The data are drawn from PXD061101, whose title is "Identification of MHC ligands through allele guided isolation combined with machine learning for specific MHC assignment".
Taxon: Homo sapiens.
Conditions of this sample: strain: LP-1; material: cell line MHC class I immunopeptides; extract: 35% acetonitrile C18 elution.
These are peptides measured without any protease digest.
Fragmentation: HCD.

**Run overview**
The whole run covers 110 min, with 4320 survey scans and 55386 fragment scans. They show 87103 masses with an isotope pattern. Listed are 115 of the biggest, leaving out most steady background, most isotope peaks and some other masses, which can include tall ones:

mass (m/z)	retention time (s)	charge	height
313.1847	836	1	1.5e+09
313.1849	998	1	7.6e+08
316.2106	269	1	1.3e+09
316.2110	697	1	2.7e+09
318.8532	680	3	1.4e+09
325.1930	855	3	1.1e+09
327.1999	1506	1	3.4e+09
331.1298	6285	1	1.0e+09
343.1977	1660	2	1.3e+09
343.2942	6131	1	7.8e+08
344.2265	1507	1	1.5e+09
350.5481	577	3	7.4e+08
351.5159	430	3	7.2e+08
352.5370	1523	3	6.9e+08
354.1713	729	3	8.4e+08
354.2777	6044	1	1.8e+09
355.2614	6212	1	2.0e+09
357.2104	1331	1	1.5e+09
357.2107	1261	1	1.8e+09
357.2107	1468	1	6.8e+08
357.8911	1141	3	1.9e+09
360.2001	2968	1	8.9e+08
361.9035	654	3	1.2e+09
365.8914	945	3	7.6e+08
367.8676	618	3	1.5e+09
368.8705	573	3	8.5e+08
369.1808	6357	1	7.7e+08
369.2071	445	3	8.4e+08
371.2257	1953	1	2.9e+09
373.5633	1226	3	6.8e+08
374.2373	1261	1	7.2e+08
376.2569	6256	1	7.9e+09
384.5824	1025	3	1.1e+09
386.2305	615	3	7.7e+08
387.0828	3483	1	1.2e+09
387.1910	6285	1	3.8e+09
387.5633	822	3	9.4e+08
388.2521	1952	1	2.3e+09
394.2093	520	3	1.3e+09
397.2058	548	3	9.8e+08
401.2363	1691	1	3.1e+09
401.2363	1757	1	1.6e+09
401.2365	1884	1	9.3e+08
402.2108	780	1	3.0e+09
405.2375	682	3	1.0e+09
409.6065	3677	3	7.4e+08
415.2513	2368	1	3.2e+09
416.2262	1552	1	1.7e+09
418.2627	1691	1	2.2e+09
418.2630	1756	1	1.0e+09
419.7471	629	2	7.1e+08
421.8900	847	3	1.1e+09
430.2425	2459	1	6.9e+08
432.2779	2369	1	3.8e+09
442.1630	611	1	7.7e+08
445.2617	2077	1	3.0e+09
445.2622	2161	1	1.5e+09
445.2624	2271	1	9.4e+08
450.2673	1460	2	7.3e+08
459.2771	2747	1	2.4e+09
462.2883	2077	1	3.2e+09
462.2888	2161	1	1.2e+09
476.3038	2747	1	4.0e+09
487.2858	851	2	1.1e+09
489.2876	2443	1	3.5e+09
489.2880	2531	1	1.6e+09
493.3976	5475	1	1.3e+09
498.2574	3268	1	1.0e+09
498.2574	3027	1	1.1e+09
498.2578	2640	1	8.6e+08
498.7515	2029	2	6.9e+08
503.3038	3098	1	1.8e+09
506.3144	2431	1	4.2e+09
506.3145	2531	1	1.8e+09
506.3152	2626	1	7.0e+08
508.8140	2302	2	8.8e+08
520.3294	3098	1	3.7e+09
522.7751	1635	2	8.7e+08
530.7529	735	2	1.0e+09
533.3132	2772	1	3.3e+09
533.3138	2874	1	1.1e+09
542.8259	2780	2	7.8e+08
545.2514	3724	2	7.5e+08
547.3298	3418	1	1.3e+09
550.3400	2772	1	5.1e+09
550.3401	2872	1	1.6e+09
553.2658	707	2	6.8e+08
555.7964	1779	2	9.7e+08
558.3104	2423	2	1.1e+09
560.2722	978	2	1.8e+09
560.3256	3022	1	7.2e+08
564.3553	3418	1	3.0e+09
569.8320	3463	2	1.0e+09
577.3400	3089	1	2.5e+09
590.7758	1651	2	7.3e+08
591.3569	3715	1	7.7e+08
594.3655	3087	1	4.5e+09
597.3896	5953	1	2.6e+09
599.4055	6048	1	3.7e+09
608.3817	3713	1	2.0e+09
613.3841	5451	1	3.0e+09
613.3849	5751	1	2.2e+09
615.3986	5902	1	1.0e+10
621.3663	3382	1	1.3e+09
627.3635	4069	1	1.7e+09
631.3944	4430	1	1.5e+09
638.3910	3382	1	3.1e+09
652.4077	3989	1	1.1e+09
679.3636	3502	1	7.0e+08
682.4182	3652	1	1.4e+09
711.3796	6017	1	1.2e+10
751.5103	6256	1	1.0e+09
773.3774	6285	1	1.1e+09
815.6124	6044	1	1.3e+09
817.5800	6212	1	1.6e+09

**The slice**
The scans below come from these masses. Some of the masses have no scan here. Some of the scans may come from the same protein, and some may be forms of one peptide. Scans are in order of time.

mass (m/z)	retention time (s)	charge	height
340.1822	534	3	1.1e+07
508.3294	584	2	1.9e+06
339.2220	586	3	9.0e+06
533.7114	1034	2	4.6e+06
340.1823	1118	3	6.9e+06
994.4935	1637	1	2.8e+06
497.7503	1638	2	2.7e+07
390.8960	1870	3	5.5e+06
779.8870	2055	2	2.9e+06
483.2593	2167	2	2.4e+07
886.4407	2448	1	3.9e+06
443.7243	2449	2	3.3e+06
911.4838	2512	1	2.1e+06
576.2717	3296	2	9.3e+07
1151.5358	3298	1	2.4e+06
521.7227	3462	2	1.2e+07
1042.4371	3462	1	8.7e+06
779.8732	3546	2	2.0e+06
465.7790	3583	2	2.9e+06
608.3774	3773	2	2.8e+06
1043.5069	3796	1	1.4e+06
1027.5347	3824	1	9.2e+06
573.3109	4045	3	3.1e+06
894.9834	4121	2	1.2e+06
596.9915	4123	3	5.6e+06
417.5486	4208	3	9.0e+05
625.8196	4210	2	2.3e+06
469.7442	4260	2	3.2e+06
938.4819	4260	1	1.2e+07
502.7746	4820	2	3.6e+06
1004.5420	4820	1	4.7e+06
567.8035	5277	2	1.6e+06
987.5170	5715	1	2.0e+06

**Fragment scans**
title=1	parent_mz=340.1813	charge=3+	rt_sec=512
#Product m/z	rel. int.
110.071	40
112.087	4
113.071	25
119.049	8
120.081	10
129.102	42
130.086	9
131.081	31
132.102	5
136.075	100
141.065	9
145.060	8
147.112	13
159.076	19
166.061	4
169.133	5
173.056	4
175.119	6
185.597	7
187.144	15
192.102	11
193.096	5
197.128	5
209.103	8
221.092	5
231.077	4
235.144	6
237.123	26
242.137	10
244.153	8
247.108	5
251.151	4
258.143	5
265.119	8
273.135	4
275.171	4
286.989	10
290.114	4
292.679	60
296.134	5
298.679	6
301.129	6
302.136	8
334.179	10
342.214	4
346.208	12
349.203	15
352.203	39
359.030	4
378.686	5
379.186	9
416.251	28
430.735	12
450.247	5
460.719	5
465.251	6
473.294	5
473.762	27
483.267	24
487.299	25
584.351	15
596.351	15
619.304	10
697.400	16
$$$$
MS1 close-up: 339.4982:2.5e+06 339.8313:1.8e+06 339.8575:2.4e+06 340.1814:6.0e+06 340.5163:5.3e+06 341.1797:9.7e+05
Labelled peaks: 147.112 (y(1) +K); 275.171 (y(2) +Q); 346.208 (y(3) +A); 483.267 (y(4) +H); 242.137 (y(4)^2+); 596.351 (y(5) +I); 298.679 (y(5)^2+); 697.400 (y(6) +T); 349.203 (y(6)^2+); 430.735 (y(7)^2+ +Y); 159.076 (b(2) +GT); 129.102 (y(1)-18); 130.086 (y(1)-17); 258.143 (y(2)-17); 141.065 (b(2)-18); 131.081 (a(2)); 334.179 (p-18^3+); 209.103 (internal HA); 237.123 (internal TY-28); 247.108 (internal TY-18); 251.151 (internal IH); 265.119 (internal TY); 450.247 (internal IHAQ); 110.071 (H immonium); 136.075 (Y immonium)
Likeliest peptide: GTYTIHAQK, probability 99%
From: BOS complex subunit NOMO1 (NOMO1, Q15155) (or a close relative)

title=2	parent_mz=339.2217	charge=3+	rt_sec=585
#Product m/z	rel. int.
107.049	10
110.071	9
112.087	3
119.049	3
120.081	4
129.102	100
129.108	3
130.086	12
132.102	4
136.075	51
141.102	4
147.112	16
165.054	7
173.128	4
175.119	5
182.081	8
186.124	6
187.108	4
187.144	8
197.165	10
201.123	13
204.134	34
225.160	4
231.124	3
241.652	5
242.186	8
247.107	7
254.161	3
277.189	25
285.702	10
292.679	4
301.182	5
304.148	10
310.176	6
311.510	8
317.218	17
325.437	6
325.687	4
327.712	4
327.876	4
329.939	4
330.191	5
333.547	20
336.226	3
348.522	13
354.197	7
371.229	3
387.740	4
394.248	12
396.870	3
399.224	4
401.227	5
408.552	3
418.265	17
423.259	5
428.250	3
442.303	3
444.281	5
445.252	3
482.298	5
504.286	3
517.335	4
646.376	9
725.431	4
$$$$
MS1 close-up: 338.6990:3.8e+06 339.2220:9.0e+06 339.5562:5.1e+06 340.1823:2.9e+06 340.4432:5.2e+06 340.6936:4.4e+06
Labelled peaks: 147.112 (y(1) +K); 204.134 (y(2) +G); 317.218 (y(3) +L); 418.265 (y(4) +T); 517.335 (y(5) +V); 646.376 (y(6) +E); 387.740 (y(7)^2+ +K); 444.281 (y(8)^2+ +I); 242.186 (b(2) +KI); 129.102 (y(1)-18); 130.086 (y(1)-17); 186.124 (y(2)-18); 187.108 (y(2)-17); 201.123 (y(4)-17^2+); 225.160 (b(2)-17); 482.298 (b(4)-17); 241.652 (b(4)-17^2+); 333.547 (p-17^3+); 371.229 (internal IKE)
Likeliest peptide: KIKEVTLGK, probability 99%
From: Cell division control protein 6 homolog (CDC6, Q99741)

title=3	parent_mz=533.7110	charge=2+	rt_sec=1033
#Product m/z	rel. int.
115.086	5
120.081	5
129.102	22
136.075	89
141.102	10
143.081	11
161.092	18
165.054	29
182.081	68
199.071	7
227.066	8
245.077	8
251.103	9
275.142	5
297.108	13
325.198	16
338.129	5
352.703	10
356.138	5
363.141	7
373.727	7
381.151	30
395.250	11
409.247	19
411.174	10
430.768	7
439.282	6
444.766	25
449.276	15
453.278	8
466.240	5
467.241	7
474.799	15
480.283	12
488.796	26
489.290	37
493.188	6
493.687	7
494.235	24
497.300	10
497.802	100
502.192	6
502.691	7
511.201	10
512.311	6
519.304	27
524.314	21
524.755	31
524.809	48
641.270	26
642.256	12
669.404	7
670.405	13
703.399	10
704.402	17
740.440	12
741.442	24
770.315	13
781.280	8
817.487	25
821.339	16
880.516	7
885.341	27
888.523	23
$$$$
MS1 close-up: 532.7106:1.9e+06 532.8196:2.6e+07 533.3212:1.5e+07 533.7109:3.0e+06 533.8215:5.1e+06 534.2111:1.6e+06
Labelled peaks: 182.081 (y(1) +Y); 297.108 (y(2) +D); 381.151 (b(3) +NEH); 494.235 (b(4) +L); 641.270 (b(5) +M[Oxidation]); 770.315 (b(6) +E); 885.341 (b(7) +D); 227.066 (b(2)-17); 363.141 (b(3)-18); 821.339 (b(7)-64); 466.240 (a(4)); 136.075 (Y immonium)
Likeliest peptide: NEHLM[Oxidation]EDY, probability 99%
From: Alpha-actinin-4 (ACTN4, O43707)

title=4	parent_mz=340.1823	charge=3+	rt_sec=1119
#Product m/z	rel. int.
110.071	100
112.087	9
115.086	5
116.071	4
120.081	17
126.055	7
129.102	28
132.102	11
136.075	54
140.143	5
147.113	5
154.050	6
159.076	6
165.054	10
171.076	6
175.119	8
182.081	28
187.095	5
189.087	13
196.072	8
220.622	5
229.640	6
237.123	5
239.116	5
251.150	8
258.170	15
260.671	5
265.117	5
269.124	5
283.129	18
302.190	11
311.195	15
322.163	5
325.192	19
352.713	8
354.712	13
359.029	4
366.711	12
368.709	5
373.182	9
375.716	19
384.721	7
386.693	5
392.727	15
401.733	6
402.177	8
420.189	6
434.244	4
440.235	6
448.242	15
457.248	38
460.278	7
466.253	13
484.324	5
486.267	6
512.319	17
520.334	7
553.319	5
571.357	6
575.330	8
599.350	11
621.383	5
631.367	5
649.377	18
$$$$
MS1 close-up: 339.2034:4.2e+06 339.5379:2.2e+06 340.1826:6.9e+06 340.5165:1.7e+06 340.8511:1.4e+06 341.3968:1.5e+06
Labelled peaks: 182.081 (y(1) +Y); 283.129 (y(2) +T); 420.189 (y(3) +H); 401.733 (y(6)^2+ +RLI); 466.253 (y(7)^2+ +E); 373.182 (b(3) +SER); 187.095 (b(3)^2+); 486.267 (b(4) +L); 599.350 (b(5) +I); 368.709 (b(6)^2+ +H); 265.117 (y(2)-18); 402.177 (y(3)-18); 392.727 (y(6)-18^2+); 457.248 (y(7)-18^2+); 189.087 (a(2)); 571.357 (a(5)); 239.116 (internal HT); 251.150 (internal IH); 512.319 (internal ERLI); 520.334 (internal RLIH); 110.071 (H immonium); 112.087 (R-17 immonium); 136.075 (Y immonium)
Likeliest peptide: SERLIHTY, probability 99%
From: PC-esterase domain-containing protein 1A (PCED1A, Q9H1Q7)

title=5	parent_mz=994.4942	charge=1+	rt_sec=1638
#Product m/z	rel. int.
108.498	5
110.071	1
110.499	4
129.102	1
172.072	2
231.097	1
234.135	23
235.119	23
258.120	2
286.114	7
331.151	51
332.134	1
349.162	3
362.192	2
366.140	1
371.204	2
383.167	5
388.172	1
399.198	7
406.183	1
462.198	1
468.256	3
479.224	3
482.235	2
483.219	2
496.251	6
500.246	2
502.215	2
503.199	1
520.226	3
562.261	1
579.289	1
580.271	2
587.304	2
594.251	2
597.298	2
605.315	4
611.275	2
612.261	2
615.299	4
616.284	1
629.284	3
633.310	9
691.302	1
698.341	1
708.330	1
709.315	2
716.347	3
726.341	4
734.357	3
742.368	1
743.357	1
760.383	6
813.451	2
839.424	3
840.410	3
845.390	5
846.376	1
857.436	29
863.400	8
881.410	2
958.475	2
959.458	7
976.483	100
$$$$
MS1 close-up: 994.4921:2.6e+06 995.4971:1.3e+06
Labelled peaks: 362.192 (y(3) +TEL); 760.383 (y(7)); 857.436 (y(8) +P); 235.119 (b(2) +HP); 349.162 (b(3) +N); 406.183 (b(4) +G); 520.226 (b(5) +N); 633.310 (b(6) +I); 734.357 (b(7) +T); 863.400 (b(8) +E); 742.368 (y(7)-18); 743.357 (y(7)-17); 839.424 (y(8)-18); 840.410 (y(8)-17); 388.172 (b(4)-18); 502.215 (b(5)-18); 503.199 (b(5)-17); 615.299 (b(6)-18); 616.284 (b(6)-17); 716.347 (b(7)-18); 845.390 (b(8)-18); 846.376 (b(8)-17); 605.315 (a(6)); 976.483 (p-18); 172.072 (internal NG); 231.097 (internal TE); 286.114 (internal NGN); 383.167 (internal PNGN); 399.198 (internal NGNI); 496.251 (internal PNGNI); 597.298 (internal PNGNIT); 110.071 (H immonium)
Likeliest peptide: HPNGNITEL, probability 99%
From: Staphylococcal nuclease domain-containing protein 1 (SND1, Q7KZF4)

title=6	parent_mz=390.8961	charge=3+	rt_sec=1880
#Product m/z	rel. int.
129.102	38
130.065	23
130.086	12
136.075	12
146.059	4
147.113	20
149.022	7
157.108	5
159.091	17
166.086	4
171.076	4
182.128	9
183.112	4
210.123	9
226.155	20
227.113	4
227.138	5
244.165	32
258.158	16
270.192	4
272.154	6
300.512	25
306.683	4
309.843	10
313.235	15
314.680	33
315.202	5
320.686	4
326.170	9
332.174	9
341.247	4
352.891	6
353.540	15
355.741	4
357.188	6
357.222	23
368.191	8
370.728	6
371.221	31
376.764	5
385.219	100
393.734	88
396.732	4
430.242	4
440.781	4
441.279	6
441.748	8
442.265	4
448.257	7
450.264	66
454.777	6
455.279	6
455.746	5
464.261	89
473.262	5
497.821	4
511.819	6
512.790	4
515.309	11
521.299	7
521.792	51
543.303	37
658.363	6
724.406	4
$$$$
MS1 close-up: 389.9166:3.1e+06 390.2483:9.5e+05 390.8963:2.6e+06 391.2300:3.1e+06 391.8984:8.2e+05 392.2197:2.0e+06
Labelled peaks: 147.113 (y(1) +K); 244.165 (y(2) +P); 430.242 (y(3) +W); 393.734 (y(6)^2+ +SRL); 270.192 (b(2) +RL); 385.219 (b(3) +D); 314.680 (b(5)^2+ +SR); 371.221 (b(6)^2+ +L); 464.261 (b(7)^2+ +W); 512.790 (b(8)^2+ +P); 129.102 (y(1)-18); 130.086 (y(1)-17); 226.155 (y(2)-18); 227.138 (y(2)-17); 368.191 (b(3)-17); 724.406 (b(6)-17); 455.746 (b(7)-17^2+); 357.222 (a(3)); 543.303 (internal SRLW); 159.091 (W immonium)
Likeliest peptide: RLDSRLWPK, probability 99%
From: DNA damage-inducible transcript 4 protein (DDIT4, Q9NX09)

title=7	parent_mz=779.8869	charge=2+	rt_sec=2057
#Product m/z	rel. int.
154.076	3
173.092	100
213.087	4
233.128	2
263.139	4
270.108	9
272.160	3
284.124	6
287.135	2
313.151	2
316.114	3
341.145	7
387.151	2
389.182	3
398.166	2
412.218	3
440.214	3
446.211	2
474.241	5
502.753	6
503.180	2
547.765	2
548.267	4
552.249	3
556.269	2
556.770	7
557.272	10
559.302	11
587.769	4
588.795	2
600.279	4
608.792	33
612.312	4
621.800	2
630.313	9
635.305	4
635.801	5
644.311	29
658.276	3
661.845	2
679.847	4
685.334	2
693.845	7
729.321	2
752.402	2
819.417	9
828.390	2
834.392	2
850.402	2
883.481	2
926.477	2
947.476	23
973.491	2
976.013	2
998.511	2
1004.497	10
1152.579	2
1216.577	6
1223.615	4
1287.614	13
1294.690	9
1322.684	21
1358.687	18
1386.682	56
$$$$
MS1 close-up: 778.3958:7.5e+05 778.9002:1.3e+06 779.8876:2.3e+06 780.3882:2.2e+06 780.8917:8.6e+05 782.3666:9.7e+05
Labelled peaks: 173.092 (y(2) +PG); 272.160 (y(3) +V); 559.302 (b(5)); 819.417 (b(7) +PY); 947.476 (b(8) +Q); 474.241 (b(8)^2+); 1004.497 (b(9) +G); 502.753 (b(9)^2+); 1216.577 (b(11) +PD); 608.792 (b(11)^2+); 1287.614 (b(12) +A); 644.311 (b(12)^2+); 1386.682 (b(13) +V); 693.845 (b(13)^2+); 440.214 (y(5)-18); 883.481 (b(8)-64); 1152.579 (b(11)-64); 600.279 (b(11)-17^2+); 1223.615 (b(12)-64); 635.305 (b(12)-18^2+); 635.801 (b(12)-17^2+); 1322.684 (b(13)-64); 685.334 (b(13)-17^2+); 1358.687 (a(13)); 213.087 (internal PD); 270.108 (internal GPD); 284.124 (internal PDA); 341.145 (internal GPDA); 389.182 (internal PYQ); 398.166 (internal QGPD)
Likeliest peptide: IARM[Oxidation]APYQGPDAVPG, probability 99%
From: Alpha-actinin-4 (ACTN4, O43707)

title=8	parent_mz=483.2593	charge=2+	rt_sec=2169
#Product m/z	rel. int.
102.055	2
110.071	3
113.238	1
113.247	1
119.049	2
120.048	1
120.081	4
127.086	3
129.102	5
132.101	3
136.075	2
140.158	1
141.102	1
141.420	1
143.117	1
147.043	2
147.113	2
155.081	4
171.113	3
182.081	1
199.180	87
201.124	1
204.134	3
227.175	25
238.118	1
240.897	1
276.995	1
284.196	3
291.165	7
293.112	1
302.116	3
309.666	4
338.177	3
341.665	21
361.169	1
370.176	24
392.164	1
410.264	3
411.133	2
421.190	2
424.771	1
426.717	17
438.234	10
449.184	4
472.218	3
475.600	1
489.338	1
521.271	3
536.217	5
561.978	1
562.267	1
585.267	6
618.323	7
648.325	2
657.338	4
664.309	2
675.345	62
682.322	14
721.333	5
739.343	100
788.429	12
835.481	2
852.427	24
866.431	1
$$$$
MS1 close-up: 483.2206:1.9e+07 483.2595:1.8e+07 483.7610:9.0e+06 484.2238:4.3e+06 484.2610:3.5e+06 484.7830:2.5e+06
Labelled peaks: 147.113 (y(1) +K); 204.134 (y(2) +G); 291.165 (y(3) +S); 438.234 (y(4) +F); 585.267 (y(5) +M[Oxidation]); 682.322 (y(6) +P); 341.665 (y(6)^2+); 739.343 (y(7) +G); 370.176 (y(7)^2+); 852.427 (y(8) +L); 426.717 (y(8)^2+); 227.175 (b(2) +IL); 284.196 (b(3) +G); 129.102 (y(1)-18); 521.271 (y(5)-64); 618.323 (y(6)-64); 664.309 (y(6)-18); 309.666 (y(6)-64^2+); 675.345 (y(7)-64); 721.333 (y(7)-18); 338.177 (y(7)-64^2+); 361.169 (y(7)-18^2+); 788.429 (y(8)-64); 657.338 (b(6)-18); 199.180 (a(2)); 127.086 (internal GP-28); 143.117 (internal LG-28); 155.081 (internal GP); 171.113 (internal LG); 302.116 (internal GPM[Oxidation]); 392.164 (internal PM[Oxidation]F); 449.184 (internal GPM[Oxidation]F); 536.217 (internal PM[Oxidation]FSG); 120.081 (F immonium)
Likeliest peptide: ILGPM[Oxidation]FSGK, probability 99%
From: Thymidine kinase, cytosolic (TK1, P04183)

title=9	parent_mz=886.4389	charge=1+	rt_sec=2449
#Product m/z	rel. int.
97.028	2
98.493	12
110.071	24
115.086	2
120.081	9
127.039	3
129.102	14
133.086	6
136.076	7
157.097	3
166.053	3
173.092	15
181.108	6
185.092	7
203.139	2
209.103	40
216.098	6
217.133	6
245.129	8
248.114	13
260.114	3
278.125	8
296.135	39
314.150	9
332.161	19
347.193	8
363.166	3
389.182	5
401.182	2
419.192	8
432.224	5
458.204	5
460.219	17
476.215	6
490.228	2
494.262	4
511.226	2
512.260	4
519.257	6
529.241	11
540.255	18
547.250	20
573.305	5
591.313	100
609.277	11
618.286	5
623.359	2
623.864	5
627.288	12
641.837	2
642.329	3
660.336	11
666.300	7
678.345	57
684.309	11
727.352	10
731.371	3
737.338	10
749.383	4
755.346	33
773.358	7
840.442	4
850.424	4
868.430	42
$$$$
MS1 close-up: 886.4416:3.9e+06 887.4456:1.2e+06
Labelled peaks: 203.139 (y(2) +AL); 347.193 (y(4) +SG); 494.262 (y(5) +F); 591.313 (y(6) +P); 678.345 (y(7) +S); 749.383 (y(8) +A); 209.103 (b(2) +HA); 296.135 (b(3) +S); 540.255 (b(5) +PF); 627.288 (b(6) +S); 684.309 (b(7) +G); 755.346 (b(8) +A); 573.305 (y(6)-18); 660.336 (y(7)-18); 731.371 (y(8)-18); 609.277 (b(6)-18); 666.300 (b(7)-18); 737.338 (b(8)-18); 181.108 (a(2)); 512.260 (a(5)); 727.352 (a(8)); 868.430 (p-18); 157.097 (internal SP-28); 185.092 (internal SP); 216.098 (internal SGA); 217.133 (internal PF-28); 245.129 (internal PF); 314.150 (internal SPF-18); 332.161 (internal SPF); 363.166 (internal FSGA); 389.182 (internal PFSG); 419.192 (internal SPFS); 460.219 (internal PFSGA); 110.071 (H immonium); 120.081 (F immonium)
Likeliest peptide: HASPFSGAL, probability 99%
From: Protein transport protein Sec16A (SEC16A, O15027)

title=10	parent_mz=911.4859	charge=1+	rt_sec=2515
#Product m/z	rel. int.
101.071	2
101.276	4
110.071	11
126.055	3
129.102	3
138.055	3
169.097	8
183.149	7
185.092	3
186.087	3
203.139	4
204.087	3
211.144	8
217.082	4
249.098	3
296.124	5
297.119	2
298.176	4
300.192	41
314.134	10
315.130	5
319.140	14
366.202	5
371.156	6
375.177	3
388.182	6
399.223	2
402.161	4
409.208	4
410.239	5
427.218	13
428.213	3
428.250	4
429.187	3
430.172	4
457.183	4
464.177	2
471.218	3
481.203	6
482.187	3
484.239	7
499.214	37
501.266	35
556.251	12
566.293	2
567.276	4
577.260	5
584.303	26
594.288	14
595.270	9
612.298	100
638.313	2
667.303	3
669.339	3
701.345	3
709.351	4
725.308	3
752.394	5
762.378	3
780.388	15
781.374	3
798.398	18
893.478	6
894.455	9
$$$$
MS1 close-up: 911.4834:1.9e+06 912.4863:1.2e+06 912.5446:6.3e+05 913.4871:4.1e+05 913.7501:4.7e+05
Labelled peaks: 203.139 (y(2) +AL); 300.192 (y(3) +P); 428.250 (y(4) +Q); 701.345 (y(7) +SEG); 798.398 (y(8) +P); 211.144 (b(2) +LP); 298.176 (b(3) +S); 427.218 (b(4) +E); 484.239 (b(5) +G); 612.298 (b(6) +Q); 709.351 (b(7) +P); 780.388 (b(8) +A); 410.239 (y(4)-18); 781.374 (y(8)-17); 409.208 (b(4)-18); 594.288 (b(6)-18); 595.270 (b(6)-17); 762.378 (b(8)-18); 183.149 (a(2)); 399.223 (a(4)); 584.303 (a(6)); 752.394 (a(8)); 893.478 (p-18); 894.455 (p-17); 169.097 (internal PA); 185.092 (internal PS); 186.087 (internal GQ); 217.082 (internal SE); 296.124 (internal PSE-18); 297.119 (internal EGQ-18); 314.134 (internal PSE); 315.130 (internal EGQ); 371.156 (internal PSEG); 402.161 (internal SEGQ); 499.214 (internal PSEGQ); 101.071 (Q immonium)
Likeliest peptide: LPSEGQPAL, probability 99%
From: Protein transport protein Sec16A (SEC16A, O15027)

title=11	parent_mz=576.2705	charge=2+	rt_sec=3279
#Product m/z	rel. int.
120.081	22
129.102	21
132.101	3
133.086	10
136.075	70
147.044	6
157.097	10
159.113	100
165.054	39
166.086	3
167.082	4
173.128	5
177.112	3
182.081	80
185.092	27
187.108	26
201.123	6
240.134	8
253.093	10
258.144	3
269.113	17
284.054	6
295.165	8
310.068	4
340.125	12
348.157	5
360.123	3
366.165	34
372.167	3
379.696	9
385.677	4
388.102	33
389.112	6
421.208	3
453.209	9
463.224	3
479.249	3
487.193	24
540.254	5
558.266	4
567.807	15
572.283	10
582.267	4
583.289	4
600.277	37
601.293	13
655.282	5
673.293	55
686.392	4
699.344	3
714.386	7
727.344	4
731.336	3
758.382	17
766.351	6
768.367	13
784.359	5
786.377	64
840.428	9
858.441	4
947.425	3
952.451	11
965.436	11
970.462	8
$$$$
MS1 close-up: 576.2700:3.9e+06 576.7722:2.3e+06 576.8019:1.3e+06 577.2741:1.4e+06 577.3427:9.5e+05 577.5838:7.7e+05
Labelled peaks: 182.081 (y(1) +Y); 269.113 (y(2) +S); 366.165 (y(3) +P); 479.249 (y(4) +L); 731.336 (y(6) +HD); 965.436 (y(8) +FS); 187.108 (b(2) +SV); 421.208 (b(4) +FS); 558.266 (b(5) +H); 673.293 (b(6) +D); 786.377 (b(7) +L); 970.462 (b(9) +PS); 348.157 (y(3)-18); 947.425 (y(8)-18); 540.254 (b(5)-18); 655.282 (b(6)-18); 768.367 (b(7)-18); 952.451 (b(9)-18); 159.113 (a(2)); 758.382 (a(7)); 157.097 (internal PS-28); 167.082 (internal PS-18); 185.092 (internal PS); 253.093 (internal HD); 340.125 (internal SHD); 372.167 (internal FSH); 453.209 (internal SHDL); 487.193 (internal FSHD); 120.081 (F immonium); 136.075 (Y immonium)
Likeliest peptide: SVFSHDLPSY, probability 99%
From: Reelin (RELN, P78509)

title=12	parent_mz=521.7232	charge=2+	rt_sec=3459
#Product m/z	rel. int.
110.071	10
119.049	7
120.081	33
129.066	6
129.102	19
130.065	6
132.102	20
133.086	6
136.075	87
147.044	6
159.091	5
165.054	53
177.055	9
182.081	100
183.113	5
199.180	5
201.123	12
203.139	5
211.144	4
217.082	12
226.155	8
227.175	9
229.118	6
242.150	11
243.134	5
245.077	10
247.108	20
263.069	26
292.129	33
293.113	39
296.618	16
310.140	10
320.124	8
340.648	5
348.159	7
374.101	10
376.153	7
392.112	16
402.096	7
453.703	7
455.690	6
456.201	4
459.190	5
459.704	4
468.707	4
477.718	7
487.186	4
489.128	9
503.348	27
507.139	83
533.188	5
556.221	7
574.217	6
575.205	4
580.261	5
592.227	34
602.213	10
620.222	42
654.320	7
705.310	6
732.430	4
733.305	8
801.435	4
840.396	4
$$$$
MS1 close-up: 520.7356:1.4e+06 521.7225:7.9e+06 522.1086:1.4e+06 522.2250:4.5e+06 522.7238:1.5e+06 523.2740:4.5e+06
Labelled peaks: 182.081 (y(1) +Y); 310.140 (y(2) +Q); 245.077 (b(2) +DE); 392.112 (b(3) +M[Oxidation]); 507.139 (b(4) +D); 620.222 (b(5) +I); 733.305 (b(6) +L); 292.129 (y(2)-18); 293.113 (y(2)-17); 374.101 (b(3)-18); 489.128 (b(4)-18); 556.221 (b(5)-64); 602.213 (b(5)-18); 217.082 (a(2)); 592.227 (a(5)); 705.310 (a(6)); 199.180 (internal IL-28); 201.123 (internal DI-28); 227.175 (internal IL); 229.118 (internal DI); 242.150 (internal LQ); 263.069 (internal M[Oxidation]D); 376.153 (internal M[Oxidation]DI); 136.075 (Y immonium)
Likeliest peptide: DEM[Oxidation]DILQY, probability 99%
From: HCLS1-binding protein 3 (HS1BP3, Q53T59)

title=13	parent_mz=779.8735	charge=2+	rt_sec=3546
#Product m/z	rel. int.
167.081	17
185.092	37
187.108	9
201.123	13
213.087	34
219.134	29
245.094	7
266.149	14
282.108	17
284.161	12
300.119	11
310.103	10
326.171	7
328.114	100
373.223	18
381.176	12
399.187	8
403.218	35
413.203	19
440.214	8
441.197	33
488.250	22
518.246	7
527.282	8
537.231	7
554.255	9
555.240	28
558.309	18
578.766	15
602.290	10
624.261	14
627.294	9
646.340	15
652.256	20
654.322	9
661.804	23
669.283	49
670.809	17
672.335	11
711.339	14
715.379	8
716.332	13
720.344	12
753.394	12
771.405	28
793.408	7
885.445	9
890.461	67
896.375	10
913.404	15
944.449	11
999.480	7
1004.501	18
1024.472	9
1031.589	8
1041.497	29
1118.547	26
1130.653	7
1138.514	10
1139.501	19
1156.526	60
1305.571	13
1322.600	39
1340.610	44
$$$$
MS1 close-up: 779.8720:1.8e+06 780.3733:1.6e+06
Labelled peaks: 219.134 (y(2) +VT); 403.218 (y(4) +PS); 518.246 (y(5) +D); 646.340 (y(6) +K); 793.408 (y(7) +F); 890.461 (y(8) +P); 1004.501 (y(9) +N); 1118.547 (y(10) +N); 213.087 (b(2) +DP); 328.114 (b(3) +D); 441.197 (b(4) +L); 555.240 (b(5) +N); 669.283 (b(6) +N); 913.404 (b(8) +PF); 1041.497 (b(9) +K); 1156.526 (b(10) +D); 578.766 (b(10)^2+); 627.294 (b(11)^2+ +P); 1340.610 (b(12) +S); 670.809 (b(12)^2+); 720.344 (b(13)^2+ +V); 201.123 (y(2)-18); 310.103 (b(3)-18); 537.231 (b(5)-18); 652.256 (b(6)-17); 896.375 (b(8)-17); 1024.472 (b(9)-17); 1138.514 (b(10)-18); 1139.501 (b(10)-17); 1322.600 (b(12)-18); 661.804 (b(12)-18^2+); 711.339 (b(13)-18^2+); 185.092 (a(2)); 300.119 (a(3)); 413.203 (a(4)); 187.108 (internal SV); 266.149 (internal PSV-18); 284.161 (internal PSV); 326.171 (internal PDL); 373.223 (internal PFK); 399.187 (internal DPSV); 440.214 (internal PDLN); 488.250 (internal PFKD); 554.255 (internal PDLNN); 672.335 (internal PFKDPS)
Likeliest peptide: DPDLNNPFKDPSVT, probability 95%
From: Secretory carrier-associated membrane protein 1 (SCAMP1, O15126)

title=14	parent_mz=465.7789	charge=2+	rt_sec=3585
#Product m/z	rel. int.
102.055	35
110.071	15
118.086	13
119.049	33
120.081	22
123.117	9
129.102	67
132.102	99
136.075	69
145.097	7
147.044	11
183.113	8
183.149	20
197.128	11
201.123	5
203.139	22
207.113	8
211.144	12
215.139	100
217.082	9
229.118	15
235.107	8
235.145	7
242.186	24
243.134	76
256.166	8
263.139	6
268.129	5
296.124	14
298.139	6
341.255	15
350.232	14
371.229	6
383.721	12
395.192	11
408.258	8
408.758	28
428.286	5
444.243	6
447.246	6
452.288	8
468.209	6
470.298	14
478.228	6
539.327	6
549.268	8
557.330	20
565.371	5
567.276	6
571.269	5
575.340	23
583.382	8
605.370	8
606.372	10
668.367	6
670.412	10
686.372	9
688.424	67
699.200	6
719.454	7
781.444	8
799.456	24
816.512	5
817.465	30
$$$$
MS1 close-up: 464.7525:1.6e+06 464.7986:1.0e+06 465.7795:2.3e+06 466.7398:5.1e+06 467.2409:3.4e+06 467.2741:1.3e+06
Labelled peaks: 132.102 (y(1) +L); 447.246 (y(4) +VSE); 575.340 (y(5) +K); 688.424 (y(6) +L); 817.465 (y(7) +E); 243.134 (b(2) +LE); 583.382 (b(5) +LKV); 670.412 (b(6) +S); 799.456 (b(7) +E); 557.330 (y(5)-18); 565.371 (b(5)-18); 781.444 (b(7)-18); 215.139 (a(2)); 217.082 (internal SE); 242.186 (internal LK); 341.255 (internal LKV); 371.229 (internal ELK); 428.286 (internal LKVS); 444.243 (internal KVSE); 470.298 (internal ELKV); 102.055 (E immonium)
Likeliest peptide: LELKVSEL, probability 98%
From: Non-structural maintenance of chromosomes element 3 homolog (NSMCE3, Q96MG7)

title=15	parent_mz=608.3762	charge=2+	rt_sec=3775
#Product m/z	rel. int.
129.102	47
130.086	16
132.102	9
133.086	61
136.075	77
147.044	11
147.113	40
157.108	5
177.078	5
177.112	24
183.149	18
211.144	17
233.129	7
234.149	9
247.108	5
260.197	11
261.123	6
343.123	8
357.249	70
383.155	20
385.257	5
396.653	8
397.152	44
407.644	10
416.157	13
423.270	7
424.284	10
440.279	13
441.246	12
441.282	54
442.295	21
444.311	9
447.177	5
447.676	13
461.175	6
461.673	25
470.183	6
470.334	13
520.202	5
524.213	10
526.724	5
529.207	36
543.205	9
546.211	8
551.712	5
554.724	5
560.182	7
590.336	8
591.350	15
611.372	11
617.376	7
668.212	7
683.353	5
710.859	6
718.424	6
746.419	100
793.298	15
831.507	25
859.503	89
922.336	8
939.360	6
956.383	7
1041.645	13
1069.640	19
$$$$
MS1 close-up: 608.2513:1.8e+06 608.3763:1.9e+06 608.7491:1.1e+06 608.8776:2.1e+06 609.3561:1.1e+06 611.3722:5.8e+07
Labelled peaks: 147.113 (y(1) +K); 260.197 (y(2) +L); 357.249 (y(3) +P); 470.334 (y(4) +I); 617.376 (b(5)); 746.419 (b(6) +E); 859.503 (b(7) +I); 1069.640 (b(9) +PL); 129.102 (y(1)-18); 130.086 (y(1)-17); 440.279 (y(8)-17^2+); 718.424 (a(6)); 831.507 (a(7)); 1041.645 (a(9)); 136.075 (Y immonium)
Likeliest peptide: RYIALEIPLK, probability 99%
From: Reelin (RELN, P78509)

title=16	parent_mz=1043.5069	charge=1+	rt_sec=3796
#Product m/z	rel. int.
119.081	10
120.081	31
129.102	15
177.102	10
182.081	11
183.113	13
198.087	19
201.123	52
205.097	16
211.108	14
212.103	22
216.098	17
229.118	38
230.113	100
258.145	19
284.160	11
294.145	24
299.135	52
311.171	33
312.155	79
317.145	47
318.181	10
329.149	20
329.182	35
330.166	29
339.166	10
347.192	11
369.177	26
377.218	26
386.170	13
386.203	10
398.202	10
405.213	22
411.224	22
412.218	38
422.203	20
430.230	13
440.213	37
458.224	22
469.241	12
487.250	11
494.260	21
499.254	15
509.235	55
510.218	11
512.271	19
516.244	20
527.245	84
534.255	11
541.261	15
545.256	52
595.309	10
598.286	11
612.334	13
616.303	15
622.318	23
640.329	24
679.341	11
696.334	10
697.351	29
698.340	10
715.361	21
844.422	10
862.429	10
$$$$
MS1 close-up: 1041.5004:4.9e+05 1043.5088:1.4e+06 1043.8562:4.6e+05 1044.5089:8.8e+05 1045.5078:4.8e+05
Labelled peaks: 182.081 (y(1) +Y); 329.149 (y(2) +F); 386.170 (y(3) +G); 499.254 (y(4) +L); 229.118 (b(2) +EV); 330.166 (b(3) +T); 458.224 (b(4) +Q); 545.256 (b(5) +S); 715.361 (b(7) +LG); 862.429 (b(8) +F); 696.334 (y(6)-18); 440.213 (b(4)-18); 527.245 (b(5)-18); 640.329 (b(6)-18); 697.351 (b(7)-18); 698.340 (b(7)-17); 844.422 (b(8)-18); 201.123 (a(2)); 430.230 (a(4)); 258.145 (internal SLG); 299.135 (internal TQS-18); 311.171 (internal VTQ-18); 317.145 (internal TQS); 318.181 (internal LGF); 329.182 (internal VTQ); 386.203 (internal QSLG); 405.213 (internal SLGF); 120.081 (F immonium)
Likeliest peptide: EVTQSLGFY, probability 99%
From: Reelin (RELN, P78509)

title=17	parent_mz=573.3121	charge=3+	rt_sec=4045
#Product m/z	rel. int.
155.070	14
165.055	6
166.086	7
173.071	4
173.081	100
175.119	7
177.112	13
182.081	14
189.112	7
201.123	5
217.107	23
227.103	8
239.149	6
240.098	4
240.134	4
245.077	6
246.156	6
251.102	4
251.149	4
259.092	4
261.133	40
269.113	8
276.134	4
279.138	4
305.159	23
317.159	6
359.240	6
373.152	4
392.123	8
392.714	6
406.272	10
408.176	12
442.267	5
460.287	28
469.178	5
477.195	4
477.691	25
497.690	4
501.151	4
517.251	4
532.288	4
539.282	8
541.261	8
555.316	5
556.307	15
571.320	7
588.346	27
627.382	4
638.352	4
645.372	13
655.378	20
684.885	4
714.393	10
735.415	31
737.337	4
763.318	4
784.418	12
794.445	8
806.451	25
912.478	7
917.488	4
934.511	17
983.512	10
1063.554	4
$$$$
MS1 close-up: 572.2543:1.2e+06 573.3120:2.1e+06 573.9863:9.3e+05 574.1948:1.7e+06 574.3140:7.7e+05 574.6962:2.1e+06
Labelled peaks: 175.119 (y(1) +R); 246.156 (y(2) +A); 359.240 (y(3) +I); 460.287 (y(4) +T); 588.346 (y(5) +Q); 735.415 (y(6) +F); 806.451 (y(7) +A); 934.511 (y(8) +Q); 1063.554 (y(9) +E); 442.267 (b(4)); 556.307 (b(5) +N); 655.378 (b(6) +V); 784.418 (b(7) +E); 392.714 (b(7)^2+); 912.478 (b(8) +Q); 983.512 (b(9) +A); 571.320 (y(5)-17); 917.488 (y(8)-17); 240.134 (b(2)-18); 539.282 (b(5)-17); 638.352 (b(6)-17); 627.382 (a(6))
Likeliest peptide: KEAINVEQAFQTIAR, probability 99%
From: Ras-related protein Rab-7a (RAB7A, P51149)

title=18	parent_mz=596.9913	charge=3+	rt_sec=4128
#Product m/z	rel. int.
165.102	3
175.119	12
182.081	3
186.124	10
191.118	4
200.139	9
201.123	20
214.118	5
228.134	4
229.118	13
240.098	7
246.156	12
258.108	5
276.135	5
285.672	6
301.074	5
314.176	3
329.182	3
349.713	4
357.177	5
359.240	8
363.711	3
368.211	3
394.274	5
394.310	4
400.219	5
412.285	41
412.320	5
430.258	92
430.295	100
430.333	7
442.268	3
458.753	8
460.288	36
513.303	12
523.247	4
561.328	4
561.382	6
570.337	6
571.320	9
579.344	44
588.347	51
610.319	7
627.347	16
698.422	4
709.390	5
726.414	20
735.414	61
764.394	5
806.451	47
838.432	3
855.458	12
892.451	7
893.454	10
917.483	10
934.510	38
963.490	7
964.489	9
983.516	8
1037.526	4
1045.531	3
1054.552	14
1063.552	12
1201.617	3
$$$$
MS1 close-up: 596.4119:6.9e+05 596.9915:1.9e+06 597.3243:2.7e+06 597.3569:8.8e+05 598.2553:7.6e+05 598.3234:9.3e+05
Compared with scan 17, this peptide measures about 71.04 Da heavier. Shared peaks include that scan's y(2), y(3), y(4), y(5), y(6), y(7), y(8) and y(9). Moved by the same mass: that scan's b(4) to 513.303 (b(5) here), b(5) to 627.347 (b(6) here), b(6) to 726.414 (b(7) here), b(7) to 855.458 (b(8) here), b(8) to 983.516 (b(9) here).
Labelled peaks: 175.119 (y(1) +R); 246.156 (y(2) +A); 359.240 (y(3) +I); 460.288 (y(4) +T); 588.347 (y(5) +Q); 735.414 (y(6) +F); 368.211 (y(6)^2+); 806.451 (y(7) +A); 934.510 (y(8) +Q); 1063.552 (y(9) +E); 200.139 (b(2) +AK); 329.182 (b(3) +E); 400.219 (b(4) +A); 513.303 (b(5) +I); 627.347 (b(6) +N); 314.176 (b(6)^2+); 726.414 (b(7) +V); 363.711 (b(7)^2+); 855.458 (b(8) +E); 983.516 (b(9) +Q); 1054.552 (b(10) +A); 1201.617 (b(11) +F); 570.337 (y(5)-18); 571.320 (y(5)-17); 285.672 (y(5)-18^2+); 917.483 (y(8)-17); 458.753 (y(8)-18^2+); 610.319 (b(6)-17); 709.390 (b(7)-17); 838.432 (b(8)-17); 1037.526 (b(10)-17); 698.422 (a(7)); 186.124 (internal NV-28); 201.123 (internal VE-28); 214.118 (internal NV); 228.134 (internal IN); 229.118 (internal VE); 240.098 (internal EQ-18); 258.108 (internal EQ); 276.135 (internal FQ); 357.177 (internal VEQ); 442.268 (internal KEAI)
Likeliest peptide: AKEAINVEQAFQTIAR, probability 99%
From: Ras-related protein Rab-7a (RAB7A, P51149)

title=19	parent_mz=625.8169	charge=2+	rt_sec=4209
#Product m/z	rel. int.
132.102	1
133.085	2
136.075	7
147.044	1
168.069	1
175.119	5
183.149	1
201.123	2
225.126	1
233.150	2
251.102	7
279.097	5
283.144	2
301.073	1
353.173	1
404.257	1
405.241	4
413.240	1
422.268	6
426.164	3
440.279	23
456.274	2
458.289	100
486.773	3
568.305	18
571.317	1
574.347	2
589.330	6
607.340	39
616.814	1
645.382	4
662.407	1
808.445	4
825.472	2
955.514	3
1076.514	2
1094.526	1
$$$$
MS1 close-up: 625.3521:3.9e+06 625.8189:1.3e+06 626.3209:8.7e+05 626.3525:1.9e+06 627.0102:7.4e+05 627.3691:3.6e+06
Labelled peaks: 175.119 (y(1) +R); 662.407 (y(5)); 825.472 (y(6) +Y); 413.240 (y(6)^2+); 486.773 (y(7)^2+ +F); 568.305 (y(8)^2+ +Y); 279.097 (b(2) +DY); 426.164 (b(3) +F); 1076.514 (b(8)); 574.347 (y(4)-17); 645.382 (y(5)-17); 808.445 (y(6)-17); 955.514 (y(7)-17); 251.102 (a(2)); 616.814 (p-18^2+); 136.075 (Y immonium)
Likeliest peptide: DYFYAFLRR, probability 99%
From: GPI-anchor transamidase component PIGU (PIGU, Q9H490)

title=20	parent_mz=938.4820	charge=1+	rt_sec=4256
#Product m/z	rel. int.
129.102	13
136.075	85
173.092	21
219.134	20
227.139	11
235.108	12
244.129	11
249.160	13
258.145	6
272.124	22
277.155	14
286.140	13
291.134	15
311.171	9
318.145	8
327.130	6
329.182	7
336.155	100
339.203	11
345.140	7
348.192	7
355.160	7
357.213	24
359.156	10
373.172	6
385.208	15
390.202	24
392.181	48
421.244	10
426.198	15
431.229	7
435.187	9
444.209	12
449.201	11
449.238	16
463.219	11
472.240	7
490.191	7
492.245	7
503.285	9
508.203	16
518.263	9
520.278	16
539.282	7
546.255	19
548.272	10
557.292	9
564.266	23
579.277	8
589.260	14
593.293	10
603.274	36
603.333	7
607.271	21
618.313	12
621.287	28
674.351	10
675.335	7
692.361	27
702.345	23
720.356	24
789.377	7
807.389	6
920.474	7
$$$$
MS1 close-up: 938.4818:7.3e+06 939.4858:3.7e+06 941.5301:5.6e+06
Labelled peaks: 219.134 (y(2) +SL); 603.333 (y(6)); 173.092 (b(2) +TA); 336.155 (b(3) +Y); 449.238 (b(4) +L); 564.266 (b(5) +D); 621.287 (b(6) +G); 720.356 (b(7) +V); 807.389 (b(8) +S); 357.213 (y(4)-18); 472.240 (y(5)-18); 431.229 (b(4)-18); 546.255 (b(5)-18); 603.274 (b(6)-18); 702.345 (b(7)-18); 789.377 (b(8)-18); 421.244 (a(4)); 593.293 (a(6)); 692.361 (a(7)); 920.474 (p-18); 235.108 (internal AY); 244.129 (internal GVS); 249.160 (internal YL-28); 272.124 (internal DGV); 277.155 (internal YL); 286.140 (internal LDG); 348.192 (internal AYL); 359.156 (internal DGVS); 385.208 (internal LDGV); 392.181 (internal YLD); 449.201 (internal YLDG); 463.219 (internal AYLD); 136.075 (Y immonium)
Likeliest peptide: TAYLDGVSL, probability 99%
From: DNA damage-inducible transcript 4 protein (DDIT4, Q9NX09)

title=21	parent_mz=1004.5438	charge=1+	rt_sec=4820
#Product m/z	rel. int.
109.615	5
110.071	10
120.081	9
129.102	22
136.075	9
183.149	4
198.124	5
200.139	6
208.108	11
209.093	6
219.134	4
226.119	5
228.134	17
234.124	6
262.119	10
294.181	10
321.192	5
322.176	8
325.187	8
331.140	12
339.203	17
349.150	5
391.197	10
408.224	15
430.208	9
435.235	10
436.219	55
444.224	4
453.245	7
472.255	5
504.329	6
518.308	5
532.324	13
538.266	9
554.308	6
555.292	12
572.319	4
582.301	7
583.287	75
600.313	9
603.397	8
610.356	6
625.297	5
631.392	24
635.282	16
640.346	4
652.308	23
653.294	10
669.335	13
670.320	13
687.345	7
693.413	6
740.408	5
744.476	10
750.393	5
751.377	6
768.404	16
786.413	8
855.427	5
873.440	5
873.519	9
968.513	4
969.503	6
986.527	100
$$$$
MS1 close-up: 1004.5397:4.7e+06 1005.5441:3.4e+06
Labelled peaks: 219.134 (y(2) +SL); 226.119 (b(2) +QP); 339.203 (b(3) +I); 453.245 (b(4) +N); 600.313 (b(5) +F); 687.345 (b(6) +S); 786.413 (b(7) +V); 873.440 (b(8) +S); 435.235 (b(4)-18); 436.219 (b(4)-17); 582.301 (b(5)-18); 583.287 (b(5)-17); 669.335 (b(6)-18); 670.320 (b(6)-17); 768.404 (b(7)-18); 855.427 (b(8)-18); 198.124 (a(2)); 572.319 (a(5)); 986.527 (p-18); 200.139 (internal IN-28); 228.134 (internal IN); 234.124 (internal NF-28); 262.119 (internal NF); 325.187 (internal PIN); 331.140 (internal NFS-18); 349.150 (internal NFS); 472.255 (internal PINF); 120.081 (F immonium)
Likeliest peptide: QPINFSVSL, probability 99%
From: Protein transport protein Sec16A (SEC16A, O15027)

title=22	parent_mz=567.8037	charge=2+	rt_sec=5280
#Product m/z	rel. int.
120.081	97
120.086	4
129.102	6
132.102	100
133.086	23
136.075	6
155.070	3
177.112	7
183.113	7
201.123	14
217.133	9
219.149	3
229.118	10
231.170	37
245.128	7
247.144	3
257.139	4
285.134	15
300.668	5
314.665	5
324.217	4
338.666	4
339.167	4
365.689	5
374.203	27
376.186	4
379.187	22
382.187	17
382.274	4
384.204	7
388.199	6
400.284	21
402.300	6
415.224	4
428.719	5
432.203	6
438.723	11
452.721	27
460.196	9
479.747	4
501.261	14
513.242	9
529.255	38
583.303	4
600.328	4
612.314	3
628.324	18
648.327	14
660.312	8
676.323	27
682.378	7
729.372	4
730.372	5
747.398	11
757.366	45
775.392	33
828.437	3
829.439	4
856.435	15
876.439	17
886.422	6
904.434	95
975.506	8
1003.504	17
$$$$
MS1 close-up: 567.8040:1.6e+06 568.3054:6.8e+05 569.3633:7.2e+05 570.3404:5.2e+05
Labelled peaks: 132.102 (y(1) +L); 231.170 (y(2) +V); 245.128 (b(2) +FP); 529.255 (b(4) +FH); 676.323 (b(5) +F); 338.666 (b(5)^2+); 775.392 (b(6) +V); 388.199 (b(6)^2+); 904.434 (b(7) +E); 452.721 (b(7)^2+); 1003.504 (b(8) +V); 886.422 (b(7)-18); 217.133 (a(2)); 501.261 (a(4)); 648.327 (a(5)); 747.398 (a(6)); 876.439 (a(7)); 975.506 (a(8)); 201.123 (internal VE-28); 219.149 (internal FV-28); 229.118 (internal VE); 247.144 (internal FV); 257.139 (internal FH-28); 285.134 (internal FH); 376.186 (internal FVE); 382.187 (internal PFH); 384.204 (internal HFV); 432.203 (internal FHF); 513.242 (internal HFVE); 628.324 (internal PFHFV); 757.366 (internal PFHFVE); 120.081 (F immonium)
Likeliest peptide: FPFHFVEVL, probability 95%
From: Nuclear prelamin A recognition factor (NARF, Q9UHQ1)

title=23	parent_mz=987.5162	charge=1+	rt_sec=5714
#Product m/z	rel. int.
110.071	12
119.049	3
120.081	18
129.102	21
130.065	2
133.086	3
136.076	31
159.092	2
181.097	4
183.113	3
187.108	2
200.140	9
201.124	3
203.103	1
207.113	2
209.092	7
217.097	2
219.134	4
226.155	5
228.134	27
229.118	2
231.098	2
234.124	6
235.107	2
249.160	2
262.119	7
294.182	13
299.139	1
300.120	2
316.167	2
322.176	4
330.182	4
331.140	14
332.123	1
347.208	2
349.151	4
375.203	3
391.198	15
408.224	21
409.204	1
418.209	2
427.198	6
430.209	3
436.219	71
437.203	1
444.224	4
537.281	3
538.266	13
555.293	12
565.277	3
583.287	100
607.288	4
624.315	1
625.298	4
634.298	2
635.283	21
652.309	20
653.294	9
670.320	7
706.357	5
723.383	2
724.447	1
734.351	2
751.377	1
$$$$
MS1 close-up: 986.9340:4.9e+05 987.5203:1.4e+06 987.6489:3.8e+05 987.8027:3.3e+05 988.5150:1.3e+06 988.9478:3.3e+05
Against scan 21, this peptide measures about 17.03 Da lighter. Recurring here: scan 21's y(2). Moved by the same mass: scan 21's b(2) to 209.092, b(3) to 322.176, b(4) to 436.219, b(5) to 583.287, b(6) to 670.320.
Labelled peaks: 219.134 (y(2) +SL); 209.092 (b(2) +[Gln->pyro-Glu]-QP); 322.176 (b(3) +I); 436.219 (b(4) +N); 583.287 (b(5) +F); 670.320 (b(6) +S); 201.124 (y(2)-18); 418.209 (b(4)-18); 565.277 (b(5)-18); 652.309 (b(6)-18); 653.294 (b(6)-17); 751.377 (b(7)-18); 181.097 (a(2)); 294.182 (a(3)); 408.224 (a(4)); 555.293 (a(5)); 187.108 (internal SV); 200.140 (internal IN-28); 207.113 (internal FS-28); 217.097 (internal FS-18); 228.134 (internal IN); 234.124 (internal NF-28); 235.107 (internal FS); 262.119 (internal NF); 331.140 (internal NFS-18); 349.151 (internal NFS); 375.203 (internal INF); 120.081 (F immonium)
Likeliest peptide: [Gln->pyro-Glu]-QPINFSVSL, probability 99%
From: Protein transport protein Sec16A (SEC16A, O15027)

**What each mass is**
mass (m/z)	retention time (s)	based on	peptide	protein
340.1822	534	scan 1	GTYTIHAQK	NOMO1 (or a close relative)
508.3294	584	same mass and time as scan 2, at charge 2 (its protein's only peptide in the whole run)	KIKEVTLGK	CDC6 (rests on one peptide)
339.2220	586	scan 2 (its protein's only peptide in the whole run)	KIKEVTLGK	CDC6 (rests on one peptide)
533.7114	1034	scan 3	NEHLM[Oxidation]EDY	ACTN4
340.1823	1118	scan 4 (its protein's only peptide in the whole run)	SERLIHTY	PCED1A (rests on one peptide)
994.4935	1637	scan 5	HPNGNITEL	SND1
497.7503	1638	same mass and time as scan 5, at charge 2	HPNGNITEL	SND1
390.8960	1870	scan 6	RLDSRLWPK	DDIT4
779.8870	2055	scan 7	IARM[Oxidation]APYQGPDAVPG	ACTN4
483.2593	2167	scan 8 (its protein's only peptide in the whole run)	ILGPM[Oxidation]FSGK	TK1 (rests on one peptide)
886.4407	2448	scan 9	HASPFSGAL	SEC16A
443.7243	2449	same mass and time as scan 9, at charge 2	HASPFSGAL	SEC16A
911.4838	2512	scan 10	LPSEGQPAL	SEC16A
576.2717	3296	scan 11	SVFSHDLPSY	RELN
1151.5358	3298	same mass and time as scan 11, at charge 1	SVFSHDLPSY	RELN
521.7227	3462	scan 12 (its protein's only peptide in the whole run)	DEM[Oxidation]DILQY	HS1BP3 (rests on one peptide)
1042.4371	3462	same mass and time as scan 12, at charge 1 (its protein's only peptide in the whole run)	DEM[Oxidation]DILQY	HS1BP3 (rests on one peptide)
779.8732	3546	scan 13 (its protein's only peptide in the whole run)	DPDLNNPFKDPSVT	SCAMP1 (rests on one peptide)
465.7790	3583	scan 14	LELKVSEL	NSMCE3
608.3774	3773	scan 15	RYIALEIPLK	RELN
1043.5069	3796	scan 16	EVTQSLGFY	RELN
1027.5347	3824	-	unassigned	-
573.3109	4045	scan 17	KEAINVEQAFQTIAR	RAB7A
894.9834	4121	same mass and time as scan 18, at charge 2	AKEAINVEQAFQTIAR	RAB7A
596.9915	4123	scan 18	AKEAINVEQAFQTIAR	RAB7A
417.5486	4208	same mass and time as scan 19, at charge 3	DYFYAFLRR	PIGU
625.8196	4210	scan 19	DYFYAFLRR	PIGU
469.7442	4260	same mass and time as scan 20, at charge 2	TAYLDGVSL	DDIT4
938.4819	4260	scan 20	TAYLDGVSL	DDIT4
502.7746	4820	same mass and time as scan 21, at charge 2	QPINFSVSL	SEC16A
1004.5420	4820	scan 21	QPINFSVSL	SEC16A
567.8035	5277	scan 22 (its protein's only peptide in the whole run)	FPFHFVEVL	NARF (rests on one peptide)
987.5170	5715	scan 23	[Gln->pyro-Glu]-QPINFSVSL	SEC16A

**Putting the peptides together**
- Scans 3 and 7: 2 peptides of Alpha-actinin-4 (ACTN4, O43707). These scans cover residues 291-298 and 880-894 of its 911 residues.
- Scans 6 and 20: 2 peptides of DNA damage-inducible transcript 4 protein (DDIT4, Q9NX09). These scans cover residues 70-78 and 180-188 of its 232 residues.
- Scans 9, 10, 21 and 23: 3 peptides of Protein transport protein Sec16A (SEC16A, O15027). These scans cover residues 120-128, 841-849 and 1467-1475 of its 2357 residues.
- Scans 11, 15 and 16: 3 peptides of Reelin (RELN, P78509). These scans cover residues 878-886, 2274-2283 and 3259-3268 of its 3460 residues.
- Scans 17 and 18: 2 peptides of Ras-related protein Rab-7a (RAB7A, P51149). These scans cover residues 156-171 of its 207 residues.